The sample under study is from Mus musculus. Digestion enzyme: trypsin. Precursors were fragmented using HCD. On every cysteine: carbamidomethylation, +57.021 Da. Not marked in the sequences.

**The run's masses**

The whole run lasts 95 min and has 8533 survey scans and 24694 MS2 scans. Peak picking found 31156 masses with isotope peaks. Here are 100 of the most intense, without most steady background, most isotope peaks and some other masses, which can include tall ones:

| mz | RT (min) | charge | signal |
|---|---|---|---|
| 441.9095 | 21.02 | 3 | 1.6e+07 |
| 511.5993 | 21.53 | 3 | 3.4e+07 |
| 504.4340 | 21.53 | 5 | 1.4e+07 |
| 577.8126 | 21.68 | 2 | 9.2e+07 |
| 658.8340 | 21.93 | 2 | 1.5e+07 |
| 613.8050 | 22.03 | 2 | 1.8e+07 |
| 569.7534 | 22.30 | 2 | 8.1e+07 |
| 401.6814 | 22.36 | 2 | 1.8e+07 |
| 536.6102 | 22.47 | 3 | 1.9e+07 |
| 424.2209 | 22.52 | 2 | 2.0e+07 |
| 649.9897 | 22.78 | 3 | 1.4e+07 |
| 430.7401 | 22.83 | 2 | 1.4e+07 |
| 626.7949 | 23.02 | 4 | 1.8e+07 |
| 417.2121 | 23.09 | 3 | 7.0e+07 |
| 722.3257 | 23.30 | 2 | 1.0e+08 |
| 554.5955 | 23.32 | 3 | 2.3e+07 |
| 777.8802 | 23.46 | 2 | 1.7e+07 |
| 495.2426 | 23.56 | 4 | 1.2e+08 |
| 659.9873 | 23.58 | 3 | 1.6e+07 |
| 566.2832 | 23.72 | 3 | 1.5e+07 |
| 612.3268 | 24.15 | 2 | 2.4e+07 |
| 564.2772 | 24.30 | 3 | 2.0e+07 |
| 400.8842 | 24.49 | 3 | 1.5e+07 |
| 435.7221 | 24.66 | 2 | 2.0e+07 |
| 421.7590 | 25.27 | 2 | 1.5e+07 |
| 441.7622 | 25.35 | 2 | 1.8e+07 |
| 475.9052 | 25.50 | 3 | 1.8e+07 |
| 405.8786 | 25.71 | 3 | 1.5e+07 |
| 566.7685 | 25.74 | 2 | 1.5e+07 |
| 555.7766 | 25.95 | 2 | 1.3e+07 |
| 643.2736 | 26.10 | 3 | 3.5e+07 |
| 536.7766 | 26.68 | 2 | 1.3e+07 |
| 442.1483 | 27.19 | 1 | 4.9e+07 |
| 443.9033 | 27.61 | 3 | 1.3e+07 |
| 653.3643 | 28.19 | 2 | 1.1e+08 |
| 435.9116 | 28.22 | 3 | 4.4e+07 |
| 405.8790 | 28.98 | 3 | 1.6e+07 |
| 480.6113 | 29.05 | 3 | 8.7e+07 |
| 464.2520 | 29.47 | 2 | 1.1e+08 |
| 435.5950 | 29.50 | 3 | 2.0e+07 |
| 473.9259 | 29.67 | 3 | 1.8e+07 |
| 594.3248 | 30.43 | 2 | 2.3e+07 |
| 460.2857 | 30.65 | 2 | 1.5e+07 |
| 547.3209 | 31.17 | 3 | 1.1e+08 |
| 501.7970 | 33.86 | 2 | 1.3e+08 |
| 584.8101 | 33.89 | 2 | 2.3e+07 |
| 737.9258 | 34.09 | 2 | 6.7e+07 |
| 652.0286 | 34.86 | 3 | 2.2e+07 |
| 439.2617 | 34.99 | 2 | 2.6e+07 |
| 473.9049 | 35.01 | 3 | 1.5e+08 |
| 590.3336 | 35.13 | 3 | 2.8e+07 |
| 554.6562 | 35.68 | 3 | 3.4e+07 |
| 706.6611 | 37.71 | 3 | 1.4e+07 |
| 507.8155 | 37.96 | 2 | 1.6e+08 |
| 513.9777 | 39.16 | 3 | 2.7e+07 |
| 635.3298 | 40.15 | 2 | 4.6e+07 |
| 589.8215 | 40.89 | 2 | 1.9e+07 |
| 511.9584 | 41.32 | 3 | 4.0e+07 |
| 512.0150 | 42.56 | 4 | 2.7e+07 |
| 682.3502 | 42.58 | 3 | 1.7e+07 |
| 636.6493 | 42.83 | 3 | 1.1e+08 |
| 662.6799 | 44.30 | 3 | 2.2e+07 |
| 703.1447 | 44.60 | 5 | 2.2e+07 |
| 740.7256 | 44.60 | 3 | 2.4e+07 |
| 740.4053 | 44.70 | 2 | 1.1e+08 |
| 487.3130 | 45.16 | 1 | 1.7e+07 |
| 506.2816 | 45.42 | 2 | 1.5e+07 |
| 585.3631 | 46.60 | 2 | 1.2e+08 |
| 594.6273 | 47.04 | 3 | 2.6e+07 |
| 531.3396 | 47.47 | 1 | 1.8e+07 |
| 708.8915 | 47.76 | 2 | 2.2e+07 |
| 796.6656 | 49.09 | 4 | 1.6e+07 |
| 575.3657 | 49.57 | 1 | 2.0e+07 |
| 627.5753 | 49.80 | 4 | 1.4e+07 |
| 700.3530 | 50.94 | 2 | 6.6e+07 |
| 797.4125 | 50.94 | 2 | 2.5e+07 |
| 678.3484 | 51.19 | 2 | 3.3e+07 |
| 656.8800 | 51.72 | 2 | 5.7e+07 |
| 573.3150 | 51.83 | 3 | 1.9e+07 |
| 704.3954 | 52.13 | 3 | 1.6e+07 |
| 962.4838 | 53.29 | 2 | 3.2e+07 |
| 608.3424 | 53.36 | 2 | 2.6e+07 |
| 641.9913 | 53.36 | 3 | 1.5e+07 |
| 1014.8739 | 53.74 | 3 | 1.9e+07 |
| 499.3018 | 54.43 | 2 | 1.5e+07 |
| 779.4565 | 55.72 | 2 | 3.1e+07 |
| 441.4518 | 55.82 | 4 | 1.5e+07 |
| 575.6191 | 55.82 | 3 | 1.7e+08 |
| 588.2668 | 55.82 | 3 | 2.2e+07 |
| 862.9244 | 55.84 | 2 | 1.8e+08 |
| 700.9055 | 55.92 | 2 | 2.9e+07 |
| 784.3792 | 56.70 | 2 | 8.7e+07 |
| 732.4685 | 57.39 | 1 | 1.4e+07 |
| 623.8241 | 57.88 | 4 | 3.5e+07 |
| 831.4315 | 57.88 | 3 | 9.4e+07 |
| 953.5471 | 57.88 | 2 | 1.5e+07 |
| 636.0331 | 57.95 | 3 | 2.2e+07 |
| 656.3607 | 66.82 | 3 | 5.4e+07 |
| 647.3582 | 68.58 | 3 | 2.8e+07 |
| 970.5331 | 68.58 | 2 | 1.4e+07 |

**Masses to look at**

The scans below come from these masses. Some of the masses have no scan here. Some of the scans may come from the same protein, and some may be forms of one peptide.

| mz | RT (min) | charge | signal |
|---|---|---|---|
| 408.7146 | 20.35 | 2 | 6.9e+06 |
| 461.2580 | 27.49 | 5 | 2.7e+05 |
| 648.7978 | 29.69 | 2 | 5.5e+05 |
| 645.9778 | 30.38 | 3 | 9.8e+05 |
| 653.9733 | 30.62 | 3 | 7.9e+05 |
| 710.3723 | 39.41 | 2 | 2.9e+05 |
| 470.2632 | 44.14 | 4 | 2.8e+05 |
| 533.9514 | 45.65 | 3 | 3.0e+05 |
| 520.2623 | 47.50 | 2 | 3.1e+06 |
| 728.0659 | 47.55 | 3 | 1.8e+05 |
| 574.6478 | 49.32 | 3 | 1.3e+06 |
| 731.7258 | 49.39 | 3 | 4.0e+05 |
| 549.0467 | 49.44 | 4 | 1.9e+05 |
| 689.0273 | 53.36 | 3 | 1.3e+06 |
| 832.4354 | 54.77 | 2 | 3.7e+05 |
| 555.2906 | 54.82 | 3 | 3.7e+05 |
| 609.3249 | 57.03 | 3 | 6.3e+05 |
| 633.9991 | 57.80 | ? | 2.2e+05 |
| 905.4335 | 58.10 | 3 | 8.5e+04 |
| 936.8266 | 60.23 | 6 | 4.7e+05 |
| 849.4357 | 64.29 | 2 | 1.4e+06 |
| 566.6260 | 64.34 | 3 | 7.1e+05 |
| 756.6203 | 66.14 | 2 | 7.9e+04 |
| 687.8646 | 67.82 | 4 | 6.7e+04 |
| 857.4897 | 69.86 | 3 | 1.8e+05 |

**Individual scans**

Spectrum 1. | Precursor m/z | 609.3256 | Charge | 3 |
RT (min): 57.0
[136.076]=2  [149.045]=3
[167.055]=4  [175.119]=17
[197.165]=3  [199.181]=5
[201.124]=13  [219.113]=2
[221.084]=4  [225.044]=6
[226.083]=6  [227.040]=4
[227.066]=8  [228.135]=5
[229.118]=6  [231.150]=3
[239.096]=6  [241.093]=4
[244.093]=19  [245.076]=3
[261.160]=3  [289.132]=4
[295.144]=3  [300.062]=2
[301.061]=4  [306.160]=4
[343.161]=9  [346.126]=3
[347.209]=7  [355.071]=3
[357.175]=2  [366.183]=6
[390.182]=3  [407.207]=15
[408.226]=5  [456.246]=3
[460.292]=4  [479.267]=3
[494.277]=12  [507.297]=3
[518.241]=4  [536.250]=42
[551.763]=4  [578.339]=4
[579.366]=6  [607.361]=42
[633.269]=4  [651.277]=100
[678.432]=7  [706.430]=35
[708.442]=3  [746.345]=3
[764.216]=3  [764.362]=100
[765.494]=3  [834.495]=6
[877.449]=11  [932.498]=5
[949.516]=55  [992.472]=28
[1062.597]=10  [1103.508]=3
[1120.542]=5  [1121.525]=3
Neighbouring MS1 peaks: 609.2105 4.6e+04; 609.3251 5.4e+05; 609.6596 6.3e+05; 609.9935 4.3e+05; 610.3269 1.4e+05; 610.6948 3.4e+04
Fragment matches: {"y5": 651.277, "y6": 764.362, "b8": 949.516, "y4": 536.250, "b5": 607.361, "b6": 706.430, "y8": 992.472, "QD internal": 244.093, "y1": 175.119, "y3": 407.207, "DI-CO internal": 201.124, "b4": 494.277, "y7": 877.449, "b9": 1062.597, "VQD internal": 343.161, "DE-H2O internal": 227.066, "a6": 678.432, "b3": 347.209, "a5": 579.366, "b7": 834.495, "DI internal": 229.118, "AFF internal": 366.183, "FFL internal": 408.226, "b8-NH3": 932.498, "VQ internal": 228.135, "y9": 1120.542, "y2": 306.160, "y5-H2O": 633.269, "y4-H2O": 518.241, "y2-NH3": 289.132, "y9-H2O^2": 551.763, "y3-NH3": 390.182, "AFFL internal": 479.267, "FF internal": 295.144, "LVQD internal": 456.246, "FFLV internal": 507.297, "FL internal": 261.160, "y6-H2O": 746.345, "DE internal": 245.076, "DET internal": 346.126, "y9-NH3": 1103.508, "AF internal": 219.113, "QDI internal": 357.175}
Putative peptide: KAFFLVQDIIDETMR (very strong, 99%)
From: Macrophage colony-stimulating factor 1 (Csf1, P07141)

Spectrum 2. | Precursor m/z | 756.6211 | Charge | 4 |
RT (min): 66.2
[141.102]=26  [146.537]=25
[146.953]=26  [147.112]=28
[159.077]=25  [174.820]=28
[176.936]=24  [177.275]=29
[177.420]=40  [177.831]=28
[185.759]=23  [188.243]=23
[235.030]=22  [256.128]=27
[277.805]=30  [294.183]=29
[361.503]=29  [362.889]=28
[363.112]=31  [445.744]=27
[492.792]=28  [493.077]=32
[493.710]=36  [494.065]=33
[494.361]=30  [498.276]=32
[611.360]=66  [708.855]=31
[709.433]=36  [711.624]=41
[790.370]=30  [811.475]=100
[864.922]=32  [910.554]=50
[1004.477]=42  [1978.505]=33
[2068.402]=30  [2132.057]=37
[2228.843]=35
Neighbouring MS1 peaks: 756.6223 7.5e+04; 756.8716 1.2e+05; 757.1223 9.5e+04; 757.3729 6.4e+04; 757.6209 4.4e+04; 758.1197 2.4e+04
Fragment matches: none
Putative peptide: no reliable match

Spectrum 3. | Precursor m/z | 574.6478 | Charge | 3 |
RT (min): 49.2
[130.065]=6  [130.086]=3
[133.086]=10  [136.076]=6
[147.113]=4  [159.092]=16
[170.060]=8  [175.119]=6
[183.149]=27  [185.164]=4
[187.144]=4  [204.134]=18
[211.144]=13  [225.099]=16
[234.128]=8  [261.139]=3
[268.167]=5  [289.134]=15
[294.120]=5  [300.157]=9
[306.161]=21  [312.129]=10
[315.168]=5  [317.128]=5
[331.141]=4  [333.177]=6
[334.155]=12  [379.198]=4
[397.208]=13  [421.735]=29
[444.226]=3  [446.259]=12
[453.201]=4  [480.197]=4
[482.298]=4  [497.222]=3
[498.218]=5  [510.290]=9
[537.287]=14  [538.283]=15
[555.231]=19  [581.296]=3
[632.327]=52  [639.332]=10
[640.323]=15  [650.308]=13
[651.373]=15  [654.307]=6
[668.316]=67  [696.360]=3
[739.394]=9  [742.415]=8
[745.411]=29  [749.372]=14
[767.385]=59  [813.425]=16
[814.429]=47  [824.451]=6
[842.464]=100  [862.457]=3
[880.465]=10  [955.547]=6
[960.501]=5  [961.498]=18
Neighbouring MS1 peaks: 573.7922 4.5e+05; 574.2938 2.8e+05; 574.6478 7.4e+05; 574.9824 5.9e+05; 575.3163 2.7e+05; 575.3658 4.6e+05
Fragment matches: {"y8": 842.464, "b6": 668.316, "b7": 767.385, "y6": 632.327, "y7": 745.411, "y8^2": 421.735, "LP-CO internal": 183.149, "b5": 555.231, "y2": 204.134, "b2": 225.099, "immonium W": 159.092, "a6": 640.323, "b7-H2O": 749.372, "b6-H2O": 650.308, "LP internal": 211.144, "PLGE internal": 397.208, "y4": 446.259, "PLGELE internal": 639.332, "b3": 312.129, "b8": 880.465, "a7": 739.394, "LGE internal": 300.157, "PLGEL internal": 510.290, "y3": 333.177, "y9": 955.547, "y8-H2O": 824.451, "b3-H2O": 294.120, "y3-H2O": 315.168, "PLG internal": 268.167, "y1": 147.113, "b4-H2O": 480.197, "SWG internal": 331.141, "b8-H2O": 862.457, "y1-NH3": 130.086, "SWGI internal": 444.226}
Putative peptide: SHSWGIVLPLGELEGK (very strong, 99%)
From: Macrophage colony-stimulating factor 1 (Csf1, P07141)

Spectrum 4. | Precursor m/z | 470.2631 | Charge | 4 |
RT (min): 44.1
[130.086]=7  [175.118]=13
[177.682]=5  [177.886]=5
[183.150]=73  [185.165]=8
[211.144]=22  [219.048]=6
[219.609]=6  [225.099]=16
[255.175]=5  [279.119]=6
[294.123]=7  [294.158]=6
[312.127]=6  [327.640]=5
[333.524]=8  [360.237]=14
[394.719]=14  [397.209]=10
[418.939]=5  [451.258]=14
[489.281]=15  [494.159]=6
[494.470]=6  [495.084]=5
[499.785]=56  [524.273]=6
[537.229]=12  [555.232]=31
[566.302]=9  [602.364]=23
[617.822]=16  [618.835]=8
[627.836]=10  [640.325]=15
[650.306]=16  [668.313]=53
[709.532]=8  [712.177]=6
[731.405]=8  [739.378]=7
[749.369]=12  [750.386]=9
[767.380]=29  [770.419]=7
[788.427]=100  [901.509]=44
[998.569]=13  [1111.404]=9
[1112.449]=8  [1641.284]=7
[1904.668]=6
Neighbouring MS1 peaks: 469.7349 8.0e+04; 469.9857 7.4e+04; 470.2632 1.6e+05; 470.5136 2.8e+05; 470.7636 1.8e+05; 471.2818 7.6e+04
Relative to scan 3, this peptide measures about 156.10 Da heavier. Recurring here: scan 3's b2, b3, b5, b6 and b7. Moved by the same mass: scan 3's y2 to 360.237 (y3 here), y3 to 489.281 (y4 here), y4 to 602.364 (y5 here), y6 to 788.427 (y7 here), y7 to 901.509 (y8 here).
Fragment matches: {"y7": 788.427, "LP-CO internal": 183.150, "y9^2": 499.785, "b6": 668.313, "y8": 901.509, "b5": 555.232, "b7": 767.380, "y5": 602.364, "LP internal": 211.144, "b2": 225.099, "b6-H2O": 650.306, "y4": 489.281, "a6": 640.325, "y8^2": 451.258, "y7^2": 394.719, "y3": 360.237, "y1": 175.118, "y9": 998.569, "b5-H2O": 537.229, "b7-H2O": 749.369, "PLGE internal": 397.209, "y9^3": 333.524, "y6": 731.405, "b3-H2O": 294.123, "y7-H2O": 770.419, "b3": 312.127}
Putative peptide: SHSWGIVLPLGELEGKR (very strong, 99%)
From: Macrophage colony-stimulating factor 1 (Csf1, P07141)

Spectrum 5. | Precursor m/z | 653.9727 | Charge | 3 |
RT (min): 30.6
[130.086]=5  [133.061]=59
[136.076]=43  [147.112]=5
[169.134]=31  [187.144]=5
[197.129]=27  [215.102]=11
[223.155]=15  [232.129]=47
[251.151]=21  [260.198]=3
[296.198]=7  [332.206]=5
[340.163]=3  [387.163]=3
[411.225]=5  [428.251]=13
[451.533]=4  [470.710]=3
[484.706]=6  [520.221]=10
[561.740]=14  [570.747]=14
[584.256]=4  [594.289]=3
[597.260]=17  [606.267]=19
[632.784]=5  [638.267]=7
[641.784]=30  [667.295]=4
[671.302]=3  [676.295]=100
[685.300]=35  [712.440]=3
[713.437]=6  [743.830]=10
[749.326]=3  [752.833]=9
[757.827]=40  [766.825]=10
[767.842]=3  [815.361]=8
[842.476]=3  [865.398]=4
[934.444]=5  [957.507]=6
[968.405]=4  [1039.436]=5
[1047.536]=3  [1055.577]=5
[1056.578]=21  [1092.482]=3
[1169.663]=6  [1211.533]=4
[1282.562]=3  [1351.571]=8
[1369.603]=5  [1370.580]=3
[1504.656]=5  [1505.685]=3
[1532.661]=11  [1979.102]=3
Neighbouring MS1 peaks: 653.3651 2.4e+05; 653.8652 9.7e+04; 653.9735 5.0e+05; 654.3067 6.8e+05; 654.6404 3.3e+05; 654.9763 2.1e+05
Fragment matches: {"b13-H2O^2": 676.295, "y1": 133.061, "y2": 232.129, "immonium Y": 136.076, "b14-H2O^2": 757.827, "b13^2": 685.300, "PV-CO internal": 169.134, "b12^2": 641.784, "PV internal": 197.129, "b11^2": 606.267, "b11-H2O^2": 597.260, "b10^2": 570.747, "b10-H2O^2": 561.740, "y4": 428.251, "y2-NH3": 215.102, "b14": 1532.661, "b9^2": 520.221, "b14^2": 766.825, "b13-H2O": 1351.571, "b15^2": 815.361, "PVV internal": 296.198, "b5": 638.267, "b8^2": 484.706, "b12-H2O^2": 632.784, "b9": 1039.436, "a14": 1504.656, "y4-NH3": 411.225, "b13": 1369.603, "b11": 1211.533, "b8": 968.405, "b3": 387.163, "b12": 1282.562}
Putative peptide: DRDNHCGLATAASYPVVN (very strong, 99%)
From: Procathepsin L (Ctsl, P06797)

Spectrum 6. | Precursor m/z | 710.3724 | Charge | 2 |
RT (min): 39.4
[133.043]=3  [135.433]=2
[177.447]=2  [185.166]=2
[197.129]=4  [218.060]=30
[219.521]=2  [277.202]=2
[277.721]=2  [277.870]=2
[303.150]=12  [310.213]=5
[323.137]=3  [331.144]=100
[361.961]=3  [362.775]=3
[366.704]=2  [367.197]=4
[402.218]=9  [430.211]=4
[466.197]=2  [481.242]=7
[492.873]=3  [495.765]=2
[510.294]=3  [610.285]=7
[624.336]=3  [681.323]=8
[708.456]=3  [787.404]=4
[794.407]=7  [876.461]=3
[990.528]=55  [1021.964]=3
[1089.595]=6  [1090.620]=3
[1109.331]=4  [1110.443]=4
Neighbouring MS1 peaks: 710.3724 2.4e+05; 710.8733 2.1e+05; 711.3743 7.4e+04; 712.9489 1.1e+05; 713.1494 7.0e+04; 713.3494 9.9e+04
Fragment matches: {"b3": 331.144, "y8": 990.528, "a3": 303.150, "a4": 402.218, "y9": 1089.595, "b4": 430.211, "immonium C(cam)": 133.043, "y8^2": 495.765}
Putative peptide: GLCVKGM(+15.99)LCPLR (weak, 55%)
From: Cleavage and polyadenylation specificity factor subunit 4 (Cpsf4l, E9Q2N0), if the peptide is right

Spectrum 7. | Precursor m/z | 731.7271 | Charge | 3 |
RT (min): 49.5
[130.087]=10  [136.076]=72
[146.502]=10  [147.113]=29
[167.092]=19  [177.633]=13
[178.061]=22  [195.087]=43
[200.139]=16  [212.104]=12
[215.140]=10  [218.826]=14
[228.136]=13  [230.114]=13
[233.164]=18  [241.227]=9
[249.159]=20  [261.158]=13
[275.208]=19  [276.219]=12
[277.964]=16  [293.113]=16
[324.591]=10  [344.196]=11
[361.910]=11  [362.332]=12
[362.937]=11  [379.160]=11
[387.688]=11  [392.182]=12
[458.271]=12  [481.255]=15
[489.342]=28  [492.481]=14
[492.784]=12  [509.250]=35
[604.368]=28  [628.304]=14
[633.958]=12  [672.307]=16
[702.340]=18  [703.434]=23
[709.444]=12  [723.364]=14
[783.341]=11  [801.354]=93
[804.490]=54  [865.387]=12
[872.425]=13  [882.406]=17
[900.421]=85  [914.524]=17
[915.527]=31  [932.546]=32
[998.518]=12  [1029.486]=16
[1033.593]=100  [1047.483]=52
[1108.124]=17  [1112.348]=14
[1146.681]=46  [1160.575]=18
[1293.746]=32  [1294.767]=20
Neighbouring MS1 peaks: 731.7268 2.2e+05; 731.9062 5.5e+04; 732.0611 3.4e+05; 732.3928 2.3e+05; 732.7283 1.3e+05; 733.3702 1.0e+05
Fragment matches: {"y9": 1033.593, "b7": 801.354, "b8": 900.421, "immonium Y": 136.076, "y7": 804.490, "b9": 1047.483, "y10": 1146.681, "b2": 195.087, "b5": 509.250, "y11": 1293.746, "y8": 932.546, "y8-NH3": 915.527, "y1": 147.113, "y5": 604.368, "y4": 489.342, "y6": 703.434, "y2": 275.208, "a2": 167.092, "FL-CO internal": 233.164, "b10": 1160.575, "y8-H2O": 914.524, "b8-H2O": 882.406, "b9-H2O": 1029.486, "NI-CO internal": 200.139, "YE internal": 293.113, "b6": 672.307, "a5": 481.255, "FL internal": 261.158, "NI internal": 228.136, "TQ internal": 230.114, "a8": 872.425, "TQ-H2O internal": 212.104, "b7-H2O^2": 392.182, "b7-H2O": 783.341, "LT internal": 215.140, "y1-NH3": 130.087}
Putative peptide: GHSNIYEVFLTQTVDTLKK (very strong, 99%)
From: Ubiquitin-like protein ISG15 (Isg15, Q64339)

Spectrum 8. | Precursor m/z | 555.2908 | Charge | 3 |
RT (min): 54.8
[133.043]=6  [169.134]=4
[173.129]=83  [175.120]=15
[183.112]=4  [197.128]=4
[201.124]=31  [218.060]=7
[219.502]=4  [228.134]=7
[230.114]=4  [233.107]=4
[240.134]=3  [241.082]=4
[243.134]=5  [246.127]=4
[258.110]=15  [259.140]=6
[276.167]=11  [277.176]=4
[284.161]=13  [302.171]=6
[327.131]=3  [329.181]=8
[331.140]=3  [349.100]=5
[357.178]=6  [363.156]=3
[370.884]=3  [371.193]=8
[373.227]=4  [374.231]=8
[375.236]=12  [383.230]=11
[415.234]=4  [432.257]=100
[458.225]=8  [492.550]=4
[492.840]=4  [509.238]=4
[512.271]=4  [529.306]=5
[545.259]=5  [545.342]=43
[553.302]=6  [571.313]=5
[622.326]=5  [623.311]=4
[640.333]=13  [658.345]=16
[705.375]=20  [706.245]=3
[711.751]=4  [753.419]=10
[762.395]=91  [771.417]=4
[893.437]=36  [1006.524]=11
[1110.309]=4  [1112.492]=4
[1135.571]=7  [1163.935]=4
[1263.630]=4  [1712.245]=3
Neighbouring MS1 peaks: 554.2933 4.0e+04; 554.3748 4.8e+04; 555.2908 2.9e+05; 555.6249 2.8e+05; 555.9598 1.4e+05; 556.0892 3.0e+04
Fragment matches: {"y4": 432.257, "y7": 762.395, "a2": 173.129, "y5": 545.342, "y8": 893.437, "b2": 201.124, "y6": 705.375, "b6": 658.345, "y1": 175.120, "QE internal": 258.110, "b3-H2O": 284.161, "b6-H2O": 640.333, "y3": 375.236, "b4-H2O": 383.230, "y2": 276.167, "y9": 1006.524, "b7-H2O": 753.419, "QEL internal": 371.193, "TVQE internal": 458.225, "TVQ internal": 329.181, "VQ internal": 228.134, "y10": 1135.571, "GC internal": 218.060, "y2-NH3": 259.140, "b3": 302.171, "immonium C(cam)": 133.043, "VQE internal": 357.178, "b5": 529.306, "EL internal": 243.134, "MGC internal": 349.100, "b7": 771.417, "y11-H2O^2": 623.311, "y11": 1263.630, "b5-NH3": 512.271, "QE-CO internal": 230.114, "y4-NH3": 415.234, "b2-H2O": 183.112}
Putative peptide: SITVQELMGCLGVTR (very strong, 99%)
From: SPARC-related modular calcium-binding protein 2 (Smoc2, Q8CD91)

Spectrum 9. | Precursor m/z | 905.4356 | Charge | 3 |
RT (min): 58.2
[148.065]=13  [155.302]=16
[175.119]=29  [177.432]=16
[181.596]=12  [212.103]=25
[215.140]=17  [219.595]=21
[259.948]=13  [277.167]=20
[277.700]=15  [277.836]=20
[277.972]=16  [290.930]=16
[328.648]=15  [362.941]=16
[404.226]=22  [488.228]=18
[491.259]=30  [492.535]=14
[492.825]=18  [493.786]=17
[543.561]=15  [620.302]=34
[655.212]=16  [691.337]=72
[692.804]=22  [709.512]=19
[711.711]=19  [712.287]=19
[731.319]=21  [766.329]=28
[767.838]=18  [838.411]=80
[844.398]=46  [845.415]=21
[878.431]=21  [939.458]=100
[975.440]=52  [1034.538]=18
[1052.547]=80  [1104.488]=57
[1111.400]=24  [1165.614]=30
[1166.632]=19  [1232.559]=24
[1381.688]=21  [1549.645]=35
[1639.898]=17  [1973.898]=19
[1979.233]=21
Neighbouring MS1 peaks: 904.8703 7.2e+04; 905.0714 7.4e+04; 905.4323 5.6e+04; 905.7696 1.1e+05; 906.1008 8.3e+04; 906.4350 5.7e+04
Fragment matches: {"y9": 939.458, "y8": 838.411, "y10": 1052.547, "y7": 691.337, "b9": 1104.488, "b8": 975.440, "b7": 844.398, "b13": 1549.645, "y6": 620.302, "y5": 491.259, "y11": 1165.614, "y1": 175.119, "b13-H2O^2": 766.329, "b10": 1232.559, "y4": 404.226, "y13": 1381.688, "b6": 731.319, "y10-H2O": 1034.538, "b4": 488.228, "IT internal": 215.140}
Putative peptide: RAEMNELMEQTSEIITFAESGTAR (very strong, 99%)
From: Inhibin beta A chain (Inhba, Q04998)

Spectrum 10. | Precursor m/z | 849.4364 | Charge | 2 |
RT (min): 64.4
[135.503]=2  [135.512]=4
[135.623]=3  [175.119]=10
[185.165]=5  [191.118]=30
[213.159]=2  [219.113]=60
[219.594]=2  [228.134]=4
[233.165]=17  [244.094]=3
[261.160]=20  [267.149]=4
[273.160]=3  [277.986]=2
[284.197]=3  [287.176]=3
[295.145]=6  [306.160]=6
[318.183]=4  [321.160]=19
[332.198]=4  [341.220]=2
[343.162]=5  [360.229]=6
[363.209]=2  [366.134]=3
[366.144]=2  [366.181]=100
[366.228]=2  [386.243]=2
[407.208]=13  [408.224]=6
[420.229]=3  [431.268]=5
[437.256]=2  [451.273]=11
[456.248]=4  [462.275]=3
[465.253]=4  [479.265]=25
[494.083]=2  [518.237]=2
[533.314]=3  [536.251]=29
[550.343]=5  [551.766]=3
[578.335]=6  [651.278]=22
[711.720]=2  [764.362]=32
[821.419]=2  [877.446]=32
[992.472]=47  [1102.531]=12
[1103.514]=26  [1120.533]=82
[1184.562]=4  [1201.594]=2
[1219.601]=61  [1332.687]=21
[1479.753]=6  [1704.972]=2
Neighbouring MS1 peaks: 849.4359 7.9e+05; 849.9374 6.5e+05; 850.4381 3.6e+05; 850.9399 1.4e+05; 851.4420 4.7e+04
Relative to scan 1, this peptide measures about 128.10 Da lighter. Recurring here: scan 1's y2, y3, y4, y5, y6, y7, y8 and y9. Moved by the same mass: scan 1's b3 to 219.113 (b2 here), b4 to 366.181 (b3 here), b5 to 479.265 (b4 here), b6 to 578.335 (b5 here), b8 to 821.419 (b7 here).
Fragment matches: {"b3": 366.181, "y9": 1120.533, "y10": 1219.601, "b2": 219.113, "y8": 992.472, "y6": 764.362, "y7": 877.446, "a2": 191.118, "y4": 536.251, "y9-NH3": 1103.514, "b4": 479.265, "y5": 651.278, "y11": 1332.687, "FL internal": 261.160, "FL-CO internal": 233.165, "y3": 407.208, "y9-H2O": 1102.531, "a4": 451.273, "y1": 175.119, "y12": 1479.753, "b5": 578.335, "y2": 306.160, "FLV internal": 360.229, "FF internal": 295.145, "a5": 550.343, "LV-CO internal": 185.165, "VQD internal": 343.162, "LVQD internal": 456.248, "VQ internal": 228.134, "FF-CO internal": 267.149, "QD internal": 244.094, "y9-H2O^2": 551.766, "y4-H2O": 518.237, "LV internal": 213.159, "LVQ internal": 341.220, "y10-H2O": 1201.594, "b7": 821.419}
Putative peptide: AFFLVQDIIDETMR (very strong, 99%)
From: Macrophage colony-stimulating factor 1 (Csf1, P07141)

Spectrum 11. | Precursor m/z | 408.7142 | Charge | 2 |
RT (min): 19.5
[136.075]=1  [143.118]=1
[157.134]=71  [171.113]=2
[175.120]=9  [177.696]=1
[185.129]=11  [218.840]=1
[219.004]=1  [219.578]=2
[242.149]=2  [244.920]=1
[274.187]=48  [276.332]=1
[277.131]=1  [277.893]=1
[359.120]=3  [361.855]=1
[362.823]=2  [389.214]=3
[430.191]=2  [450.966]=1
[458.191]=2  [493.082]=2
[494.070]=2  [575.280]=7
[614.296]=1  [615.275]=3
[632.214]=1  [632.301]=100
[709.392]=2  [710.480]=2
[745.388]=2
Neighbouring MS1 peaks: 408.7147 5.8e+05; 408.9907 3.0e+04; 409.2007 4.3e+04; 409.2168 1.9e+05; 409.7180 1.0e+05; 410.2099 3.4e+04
Fragment matches: {"y6": 632.301, "a2": 157.134, "y2": 274.187, "b2": 185.129, "y1": 175.120, "y5": 575.280, "y3": 389.214, "GGED internal": 359.120, "y6-NH3": 615.275, "b3": 242.149, "y7": 745.388, "LG internal": 171.113, "y6-H2O": 614.296, "LG-CO internal": 143.118}
Putative peptide: ALGGEDVR (strong, 85%)
From: Alpha-2-HS-glycoprotein (AHSG, P12763, Bos taurus), a common contaminant

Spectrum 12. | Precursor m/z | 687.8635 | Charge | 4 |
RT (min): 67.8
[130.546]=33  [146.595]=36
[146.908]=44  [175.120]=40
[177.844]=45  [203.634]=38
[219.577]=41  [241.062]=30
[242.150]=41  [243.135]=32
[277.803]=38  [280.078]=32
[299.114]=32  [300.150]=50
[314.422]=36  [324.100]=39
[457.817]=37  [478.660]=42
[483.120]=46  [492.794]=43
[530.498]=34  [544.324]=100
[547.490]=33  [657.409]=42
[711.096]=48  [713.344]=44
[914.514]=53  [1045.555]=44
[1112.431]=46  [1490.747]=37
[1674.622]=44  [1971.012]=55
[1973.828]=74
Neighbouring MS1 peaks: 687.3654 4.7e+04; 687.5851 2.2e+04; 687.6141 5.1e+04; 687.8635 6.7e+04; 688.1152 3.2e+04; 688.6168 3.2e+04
Fragment matches: none
Putative peptide: no peptide assigned

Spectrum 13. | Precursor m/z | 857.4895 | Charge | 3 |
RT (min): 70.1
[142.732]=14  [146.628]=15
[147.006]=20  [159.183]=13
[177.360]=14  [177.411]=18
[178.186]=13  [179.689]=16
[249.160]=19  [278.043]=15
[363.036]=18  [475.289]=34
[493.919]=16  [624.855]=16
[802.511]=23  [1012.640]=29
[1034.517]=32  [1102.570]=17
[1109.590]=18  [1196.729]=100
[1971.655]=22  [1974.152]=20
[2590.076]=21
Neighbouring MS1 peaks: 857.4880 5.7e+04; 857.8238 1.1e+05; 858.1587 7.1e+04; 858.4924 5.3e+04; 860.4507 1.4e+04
Fragment matches: {"y11": 1196.729, "y4": 475.289, "b9": 1034.517, "y9": 1012.640, "y7": 802.511, "a2": 249.160}
Putative peptide: YLTLEDVAELVQPSPLTLLTVQK (weak, 60%)
From: Tripeptidyl-peptidase 1 (Tpp1, O89023), if the peptide is right

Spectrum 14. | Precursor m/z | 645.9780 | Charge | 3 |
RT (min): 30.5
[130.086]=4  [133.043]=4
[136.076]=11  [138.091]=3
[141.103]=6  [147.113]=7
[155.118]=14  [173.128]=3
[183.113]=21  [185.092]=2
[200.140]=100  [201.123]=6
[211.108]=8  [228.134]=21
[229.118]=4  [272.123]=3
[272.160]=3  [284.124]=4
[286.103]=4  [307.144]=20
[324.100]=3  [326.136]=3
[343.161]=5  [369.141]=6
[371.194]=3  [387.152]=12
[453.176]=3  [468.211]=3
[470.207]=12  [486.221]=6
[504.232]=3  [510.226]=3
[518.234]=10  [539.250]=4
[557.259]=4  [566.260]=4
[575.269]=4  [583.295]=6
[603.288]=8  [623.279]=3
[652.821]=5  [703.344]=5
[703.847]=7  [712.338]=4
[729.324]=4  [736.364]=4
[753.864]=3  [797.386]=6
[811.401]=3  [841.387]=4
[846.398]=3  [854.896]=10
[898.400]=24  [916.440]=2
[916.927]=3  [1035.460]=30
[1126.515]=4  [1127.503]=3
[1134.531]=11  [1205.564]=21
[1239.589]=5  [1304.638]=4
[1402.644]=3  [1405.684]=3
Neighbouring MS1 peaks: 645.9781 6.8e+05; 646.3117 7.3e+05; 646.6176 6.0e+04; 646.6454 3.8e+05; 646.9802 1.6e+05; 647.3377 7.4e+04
Fragment matches: {"a2": 200.140, "y8": 1035.460, "y7": 898.400, "y10": 1205.564, "b2": 228.134, "TV-H2O internal": 183.113, "y2": 307.144, "y3": 470.207, "y9": 1134.531, "immonium Y": 136.076, "y15^2": 854.896, "y8^2": 518.234, "b2-NH3": 211.108, "y10^2": 603.288, "y12^2 M+1": 703.847, "y1": 147.113, "TV internal": 201.123, "y14^2": 797.386, "y4": 583.295, "y12^2": 703.344, "b3": 343.161, "y11^2": 652.821, "y1-NH3": 130.086, "y11": 1304.638, "y4-NH3": 566.260, "immonium C(cam)": 133.043, "LD internal": 229.118, "y5": 712.338, "y6": 841.387, "b3-NH3": 326.136, "y3-NH3": 453.176, "y12": 1405.684, "TVA internal": 272.160, "y13^2": 753.864, "YC internal": 324.100, "TV-CO internal": 173.128}
Putative peptide: NLDSTTVAVHGEEIYCK (very strong, 99%)
From: Cysteine and glycine-rich protein 1 (Csrp1, P97315)

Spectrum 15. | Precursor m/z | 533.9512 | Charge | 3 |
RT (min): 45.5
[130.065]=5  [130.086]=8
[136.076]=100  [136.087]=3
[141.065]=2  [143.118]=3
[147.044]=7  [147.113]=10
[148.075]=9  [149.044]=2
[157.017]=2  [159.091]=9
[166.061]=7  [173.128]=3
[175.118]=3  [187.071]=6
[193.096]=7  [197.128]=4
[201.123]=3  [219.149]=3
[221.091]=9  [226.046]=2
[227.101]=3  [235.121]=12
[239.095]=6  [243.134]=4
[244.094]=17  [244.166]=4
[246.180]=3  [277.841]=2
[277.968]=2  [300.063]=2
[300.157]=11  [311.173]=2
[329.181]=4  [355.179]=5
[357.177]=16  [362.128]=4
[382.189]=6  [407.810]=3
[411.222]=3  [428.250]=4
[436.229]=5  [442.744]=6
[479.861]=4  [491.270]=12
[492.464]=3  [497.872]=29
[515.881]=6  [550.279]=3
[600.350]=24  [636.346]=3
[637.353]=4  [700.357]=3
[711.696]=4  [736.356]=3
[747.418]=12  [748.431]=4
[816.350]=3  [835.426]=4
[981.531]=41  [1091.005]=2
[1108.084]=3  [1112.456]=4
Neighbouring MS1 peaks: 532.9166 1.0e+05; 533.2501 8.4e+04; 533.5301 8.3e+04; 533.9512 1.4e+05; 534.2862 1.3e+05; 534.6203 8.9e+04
Fragment matches: {"immonium Y": 136.076, "y8": 981.531, "y5": 600.350, "GGE internal": 244.094, "GGEL internal": 357.177, "y6": 747.418, "PH internal": 235.121, "y8^2": 491.270, "GEL internal": 300.157, "y1": 147.113, "b2": 221.091, "immonium W": 159.091, "y1-NH3": 130.086, "a2": 193.096, "GE internal": 187.071, "PHF internal": 382.189, "y7^2": 442.744, "PAW internal": 355.179, "VP internal": 197.128, "EL internal": 243.134, "PHFPAW internal": 736.356, "y2": 246.180, "PHFPA internal": 550.279}
Putative peptide: YGGELVPHFPAWVK (very strong, 99%)
From: Filamin-B (Flnb, Q80X90)

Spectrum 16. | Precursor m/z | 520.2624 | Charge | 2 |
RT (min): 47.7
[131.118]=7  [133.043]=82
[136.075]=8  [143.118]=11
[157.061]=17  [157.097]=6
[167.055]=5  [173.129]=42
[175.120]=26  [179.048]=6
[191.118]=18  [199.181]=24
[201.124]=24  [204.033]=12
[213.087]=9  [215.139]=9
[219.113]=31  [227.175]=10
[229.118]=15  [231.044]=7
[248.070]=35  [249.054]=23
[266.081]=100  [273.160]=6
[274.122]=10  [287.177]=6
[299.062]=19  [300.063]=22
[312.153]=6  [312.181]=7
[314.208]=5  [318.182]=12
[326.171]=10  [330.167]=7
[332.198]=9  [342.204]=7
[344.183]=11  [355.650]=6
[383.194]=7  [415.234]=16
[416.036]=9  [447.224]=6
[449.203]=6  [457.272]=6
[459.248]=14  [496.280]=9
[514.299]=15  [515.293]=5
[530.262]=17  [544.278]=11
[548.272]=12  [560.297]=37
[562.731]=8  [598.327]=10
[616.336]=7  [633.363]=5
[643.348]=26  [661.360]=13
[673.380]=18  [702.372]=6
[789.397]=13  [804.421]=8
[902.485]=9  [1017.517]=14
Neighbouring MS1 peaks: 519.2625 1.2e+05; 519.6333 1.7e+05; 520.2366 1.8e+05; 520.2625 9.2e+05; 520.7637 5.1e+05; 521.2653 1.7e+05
Fragment matches: {"y2": 266.081, "immonium C(cam)": 133.043, "y2-H2O": 248.070, "b2": 219.113, "b6-H2O": 643.348, "a2": 191.118, "b5-H2O": 530.262, "b6": 661.360, "b3": 318.182, "b5": 548.272, "ETL internal": 344.183, "ETL-H2O internal": 326.171, "VET internal": 330.167, "b4": 447.224, "a6": 633.363}
Putative peptide: FAVETLICS (very strong, 99%)
From: Integral membrane protein 2B (Itm2b, O89051)
Apparently also in the isolation window: SLILLDLSYNHLR, 3+, precursor 519.63. Ions: y1 175.120, b2 201.124, b3 314.208, y5 702.372, y6 789.397, y7 902.485, y8 1017.517

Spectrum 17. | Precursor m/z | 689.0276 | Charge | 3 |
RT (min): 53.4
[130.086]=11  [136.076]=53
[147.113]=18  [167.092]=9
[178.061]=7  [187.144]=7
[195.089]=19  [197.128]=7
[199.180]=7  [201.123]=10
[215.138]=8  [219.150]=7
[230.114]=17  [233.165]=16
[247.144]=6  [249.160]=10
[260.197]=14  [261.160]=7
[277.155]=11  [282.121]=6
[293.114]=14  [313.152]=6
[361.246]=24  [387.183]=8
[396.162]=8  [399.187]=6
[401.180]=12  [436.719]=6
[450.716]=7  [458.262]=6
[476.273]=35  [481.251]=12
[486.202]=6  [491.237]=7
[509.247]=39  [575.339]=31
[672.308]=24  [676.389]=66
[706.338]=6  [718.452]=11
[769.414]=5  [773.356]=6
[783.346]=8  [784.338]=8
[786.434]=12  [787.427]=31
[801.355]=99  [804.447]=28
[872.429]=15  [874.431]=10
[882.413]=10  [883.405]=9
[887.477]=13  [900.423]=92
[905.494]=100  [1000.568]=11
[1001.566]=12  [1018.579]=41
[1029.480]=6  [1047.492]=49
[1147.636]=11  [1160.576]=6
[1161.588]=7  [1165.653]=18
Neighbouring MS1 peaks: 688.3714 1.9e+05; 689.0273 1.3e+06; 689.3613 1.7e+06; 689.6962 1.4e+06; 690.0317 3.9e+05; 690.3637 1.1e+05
Relative to scan 7, the neutral mass is about 128.10 Da lighter. The peaks in common include that scan's b2, b5, b6, b7, b8, b9, b10 and y1. Moved by the same mass: scan 7's y4 to 361.246 (y3 here), y5 to 476.273 (y4 here), y6 to 575.339 (y5 here), y7 to 676.389 (y6 here), y8 to 804.447 (y7 here).
Fragment matches: {"y8": 905.494, "b7": 801.355, "b8": 900.423, "y6": 676.389, "immonium Y": 136.076, "b9": 1047.492, "y9": 1018.579, "b5": 509.247, "y4": 476.273, "y7-NH3": 787.427, "y5": 575.339, "y7": 804.447, "b6": 672.308, "y3": 361.246, "b2": 195.089, "y1": 147.113, "y10": 1165.653, "TQ internal": 230.114, "FL-CO internal": 233.165, "a8": 872.429, "YE internal": 293.114, "y2": 260.197, "y8-H2O": 887.477, "a5": 481.251, "y7-H2O": 786.434, "b7^2": 401.180, "y9-H2O M+1": 1001.566, "y10-H2O": 1147.636, "IY internal": 277.155, "y9-H2O": 1000.568, "y1-NH3": 130.086, "b8-H2O": 882.413, "TV internal": 201.123, "IY-CO internal": 249.160, "a2": 167.092, "LT internal": 215.138, "b7-H2O": 783.346, "b4": 396.162, "b10 M+1": 1161.588, "VF-CO internal": 219.150, "LT-H2O internal": 197.128, "b8^2": 450.716, "LT-CO internal": 187.144, "b5-H2O": 491.237, "FL internal": 261.160, "VF internal": 247.144, "b9-H2O": 1029.480, "a7": 773.356, "b10": 1160.576, "b3": 282.121, "y4-H2O": 458.262}
Putative peptide: GHSNIYEVFLTQTVDTLK (very strong, 99%)
From: Ubiquitin-like protein ISG15 (Isg15, Q64339)

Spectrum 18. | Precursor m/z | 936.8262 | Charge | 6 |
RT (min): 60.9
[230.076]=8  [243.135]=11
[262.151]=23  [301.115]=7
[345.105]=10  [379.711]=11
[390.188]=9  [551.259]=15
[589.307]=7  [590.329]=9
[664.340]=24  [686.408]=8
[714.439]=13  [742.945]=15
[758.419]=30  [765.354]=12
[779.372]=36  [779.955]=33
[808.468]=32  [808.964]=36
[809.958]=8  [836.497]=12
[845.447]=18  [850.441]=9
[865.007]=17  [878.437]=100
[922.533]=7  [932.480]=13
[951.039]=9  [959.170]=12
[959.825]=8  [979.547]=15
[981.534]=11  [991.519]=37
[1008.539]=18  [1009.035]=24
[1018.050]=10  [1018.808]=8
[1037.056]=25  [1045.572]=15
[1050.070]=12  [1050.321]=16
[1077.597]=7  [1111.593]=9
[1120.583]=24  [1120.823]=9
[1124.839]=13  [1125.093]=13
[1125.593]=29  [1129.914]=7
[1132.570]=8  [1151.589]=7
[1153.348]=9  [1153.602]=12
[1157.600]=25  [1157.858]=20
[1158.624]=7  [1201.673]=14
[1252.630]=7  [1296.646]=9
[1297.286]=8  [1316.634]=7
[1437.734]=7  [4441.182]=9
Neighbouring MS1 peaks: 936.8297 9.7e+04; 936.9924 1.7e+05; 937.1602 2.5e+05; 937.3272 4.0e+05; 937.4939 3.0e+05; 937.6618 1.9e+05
Fragment matches: none
Putative peptide: unknown

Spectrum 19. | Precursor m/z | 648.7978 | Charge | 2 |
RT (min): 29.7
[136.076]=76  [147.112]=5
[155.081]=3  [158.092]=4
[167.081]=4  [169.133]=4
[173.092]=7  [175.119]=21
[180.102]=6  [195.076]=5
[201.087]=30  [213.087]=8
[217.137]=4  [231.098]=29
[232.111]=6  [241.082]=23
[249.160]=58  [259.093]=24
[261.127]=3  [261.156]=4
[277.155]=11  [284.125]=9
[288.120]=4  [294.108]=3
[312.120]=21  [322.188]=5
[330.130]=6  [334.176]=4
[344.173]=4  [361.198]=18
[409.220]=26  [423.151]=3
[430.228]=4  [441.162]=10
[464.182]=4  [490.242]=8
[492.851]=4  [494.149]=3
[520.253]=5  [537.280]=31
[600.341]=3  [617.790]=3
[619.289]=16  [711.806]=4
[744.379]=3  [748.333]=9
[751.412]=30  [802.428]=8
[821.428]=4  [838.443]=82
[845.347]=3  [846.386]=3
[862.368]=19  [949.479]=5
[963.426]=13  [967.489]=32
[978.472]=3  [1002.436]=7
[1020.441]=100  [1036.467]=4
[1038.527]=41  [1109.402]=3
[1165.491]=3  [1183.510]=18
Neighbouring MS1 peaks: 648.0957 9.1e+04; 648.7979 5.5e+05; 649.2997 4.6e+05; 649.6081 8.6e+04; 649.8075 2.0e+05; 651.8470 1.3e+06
Fragment matches: {"y8": 1020.441, "immonium Y": 136.076, "a2": 249.160, "y1": 175.119, "y6": 862.368, "y9": 1183.510, "y2": 361.198, "y4": 619.289, "y7": 963.426, "b2": 277.155, "y5": 748.333, "y3": 490.242, "y8-H2O": 1002.436, "b3": 334.176, "y2-NH3": 344.173, "y1-NH3": 158.092, "y6-NH3": 845.347, "y9-H2O": 1165.491}
Putative peptide: LYGTNEEEWR (very strong, 99%)
From: Procathepsin L (Ctsl, P06797)
Apparently also in the isolation window: EEAESTLQSFR, 2+, precursor 648.81. Ions: b2 259.093, y2 322.188, b3 330.130, y3 409.220, y4 537.280, y6 751.412, y7 838.443, y8 967.489, y9 1038.527

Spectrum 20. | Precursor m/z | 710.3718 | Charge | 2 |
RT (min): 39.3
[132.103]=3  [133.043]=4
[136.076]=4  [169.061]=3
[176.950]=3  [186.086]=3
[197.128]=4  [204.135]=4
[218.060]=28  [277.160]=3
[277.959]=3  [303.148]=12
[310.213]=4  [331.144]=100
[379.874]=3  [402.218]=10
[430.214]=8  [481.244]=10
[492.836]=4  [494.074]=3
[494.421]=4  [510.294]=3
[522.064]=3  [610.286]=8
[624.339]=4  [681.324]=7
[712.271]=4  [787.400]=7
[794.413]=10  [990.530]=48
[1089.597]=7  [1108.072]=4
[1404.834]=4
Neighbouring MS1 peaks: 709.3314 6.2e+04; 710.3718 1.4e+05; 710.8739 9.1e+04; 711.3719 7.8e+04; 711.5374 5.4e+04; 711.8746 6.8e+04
Fragment matches: {"b3": 331.144, "y8": 990.530, "a3": 303.148, "a4": 402.218, "b4": 430.214, "y9": 1089.597, "immonium C(cam)": 133.043}
Putative peptide: GLCVKGM(+15.99)LCPLR (weak, 60%)
From: Cleavage and polyadenylation specificity factor subunit 4 (Cpsf4l, E9Q2N0), if the peptide is right

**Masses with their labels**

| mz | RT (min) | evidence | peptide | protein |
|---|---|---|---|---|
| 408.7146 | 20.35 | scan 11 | ALGGEDVR | AHSG of Bos taurus, a contaminant |
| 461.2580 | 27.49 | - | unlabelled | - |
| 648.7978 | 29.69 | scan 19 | LYGTNEEEWR | Ctsl |
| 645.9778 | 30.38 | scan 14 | NLDSTTVAVHGEEIYCK | Csrp1 |
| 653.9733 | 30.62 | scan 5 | DRDNHCGLATAASYPVVN | Ctsl |
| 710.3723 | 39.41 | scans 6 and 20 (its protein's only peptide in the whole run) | GLCVKGM(+15.99)LCPLR (uncertain) | Cpsf4l, if the peptide is right (rests on one peptide) |
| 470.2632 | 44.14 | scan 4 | SHSWGIVLPLGELEGKR | Csf1 |
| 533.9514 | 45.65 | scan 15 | YGGELVPHFPAWVK | Flnb |
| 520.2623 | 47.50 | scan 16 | FAVETLICS | Itm2b |
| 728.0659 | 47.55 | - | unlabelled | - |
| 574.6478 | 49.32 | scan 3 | SHSWGIVLPLGELEGK | Csf1 |
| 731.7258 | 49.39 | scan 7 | GHSNIYEVFLTQTVDTLKK | Isg15 |
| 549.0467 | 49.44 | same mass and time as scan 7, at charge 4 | GHSNIYEVFLTQTVDTLKK | Isg15 |
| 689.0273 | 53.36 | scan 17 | GHSNIYEVFLTQTVDTLK | Isg15 |
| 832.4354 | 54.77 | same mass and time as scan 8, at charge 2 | SITVQELMGCLGVTR | Smoc2 |
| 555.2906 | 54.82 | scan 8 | SITVQELMGCLGVTR | Smoc2 |
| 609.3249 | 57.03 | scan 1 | KAFFLVQDIIDETMR | Csf1 |
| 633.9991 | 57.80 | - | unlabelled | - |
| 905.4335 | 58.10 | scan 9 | RAEMNELMEQTSEIITFAESGTAR | Inhba |
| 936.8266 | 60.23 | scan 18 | unlabelled | - |
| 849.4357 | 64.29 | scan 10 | AFFLVQDIIDETMR | Csf1 |
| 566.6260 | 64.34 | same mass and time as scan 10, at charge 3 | AFFLVQDIIDETMR | Csf1 |
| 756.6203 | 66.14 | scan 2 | unlabelled | - |
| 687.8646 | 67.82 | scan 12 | unlabelled | - |
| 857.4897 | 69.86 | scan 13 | YLTLEDVAELVQPSPLTLLTVQK (uncertain) | Tpp1, if the peptide is right |

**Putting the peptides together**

- Scans 1, 3, 4 and 10: 4 peptides of Macrophage colony-stimulating factor 1 (Csf1, P07141). These scans cover residues 84-98 and 425-441 of its 552 residues.
- Scans 5 and 19: 2 peptides of Procathepsin L (Ctsl, P06797). These scans cover residues 39-48 and 317-334 of its 334 residues.
- Scans 7 and 17: 2 peptides of Ubiquitin-like protein ISG15 (Isg15, Q64339). These scans cover residues 89-107 of its 161 residues.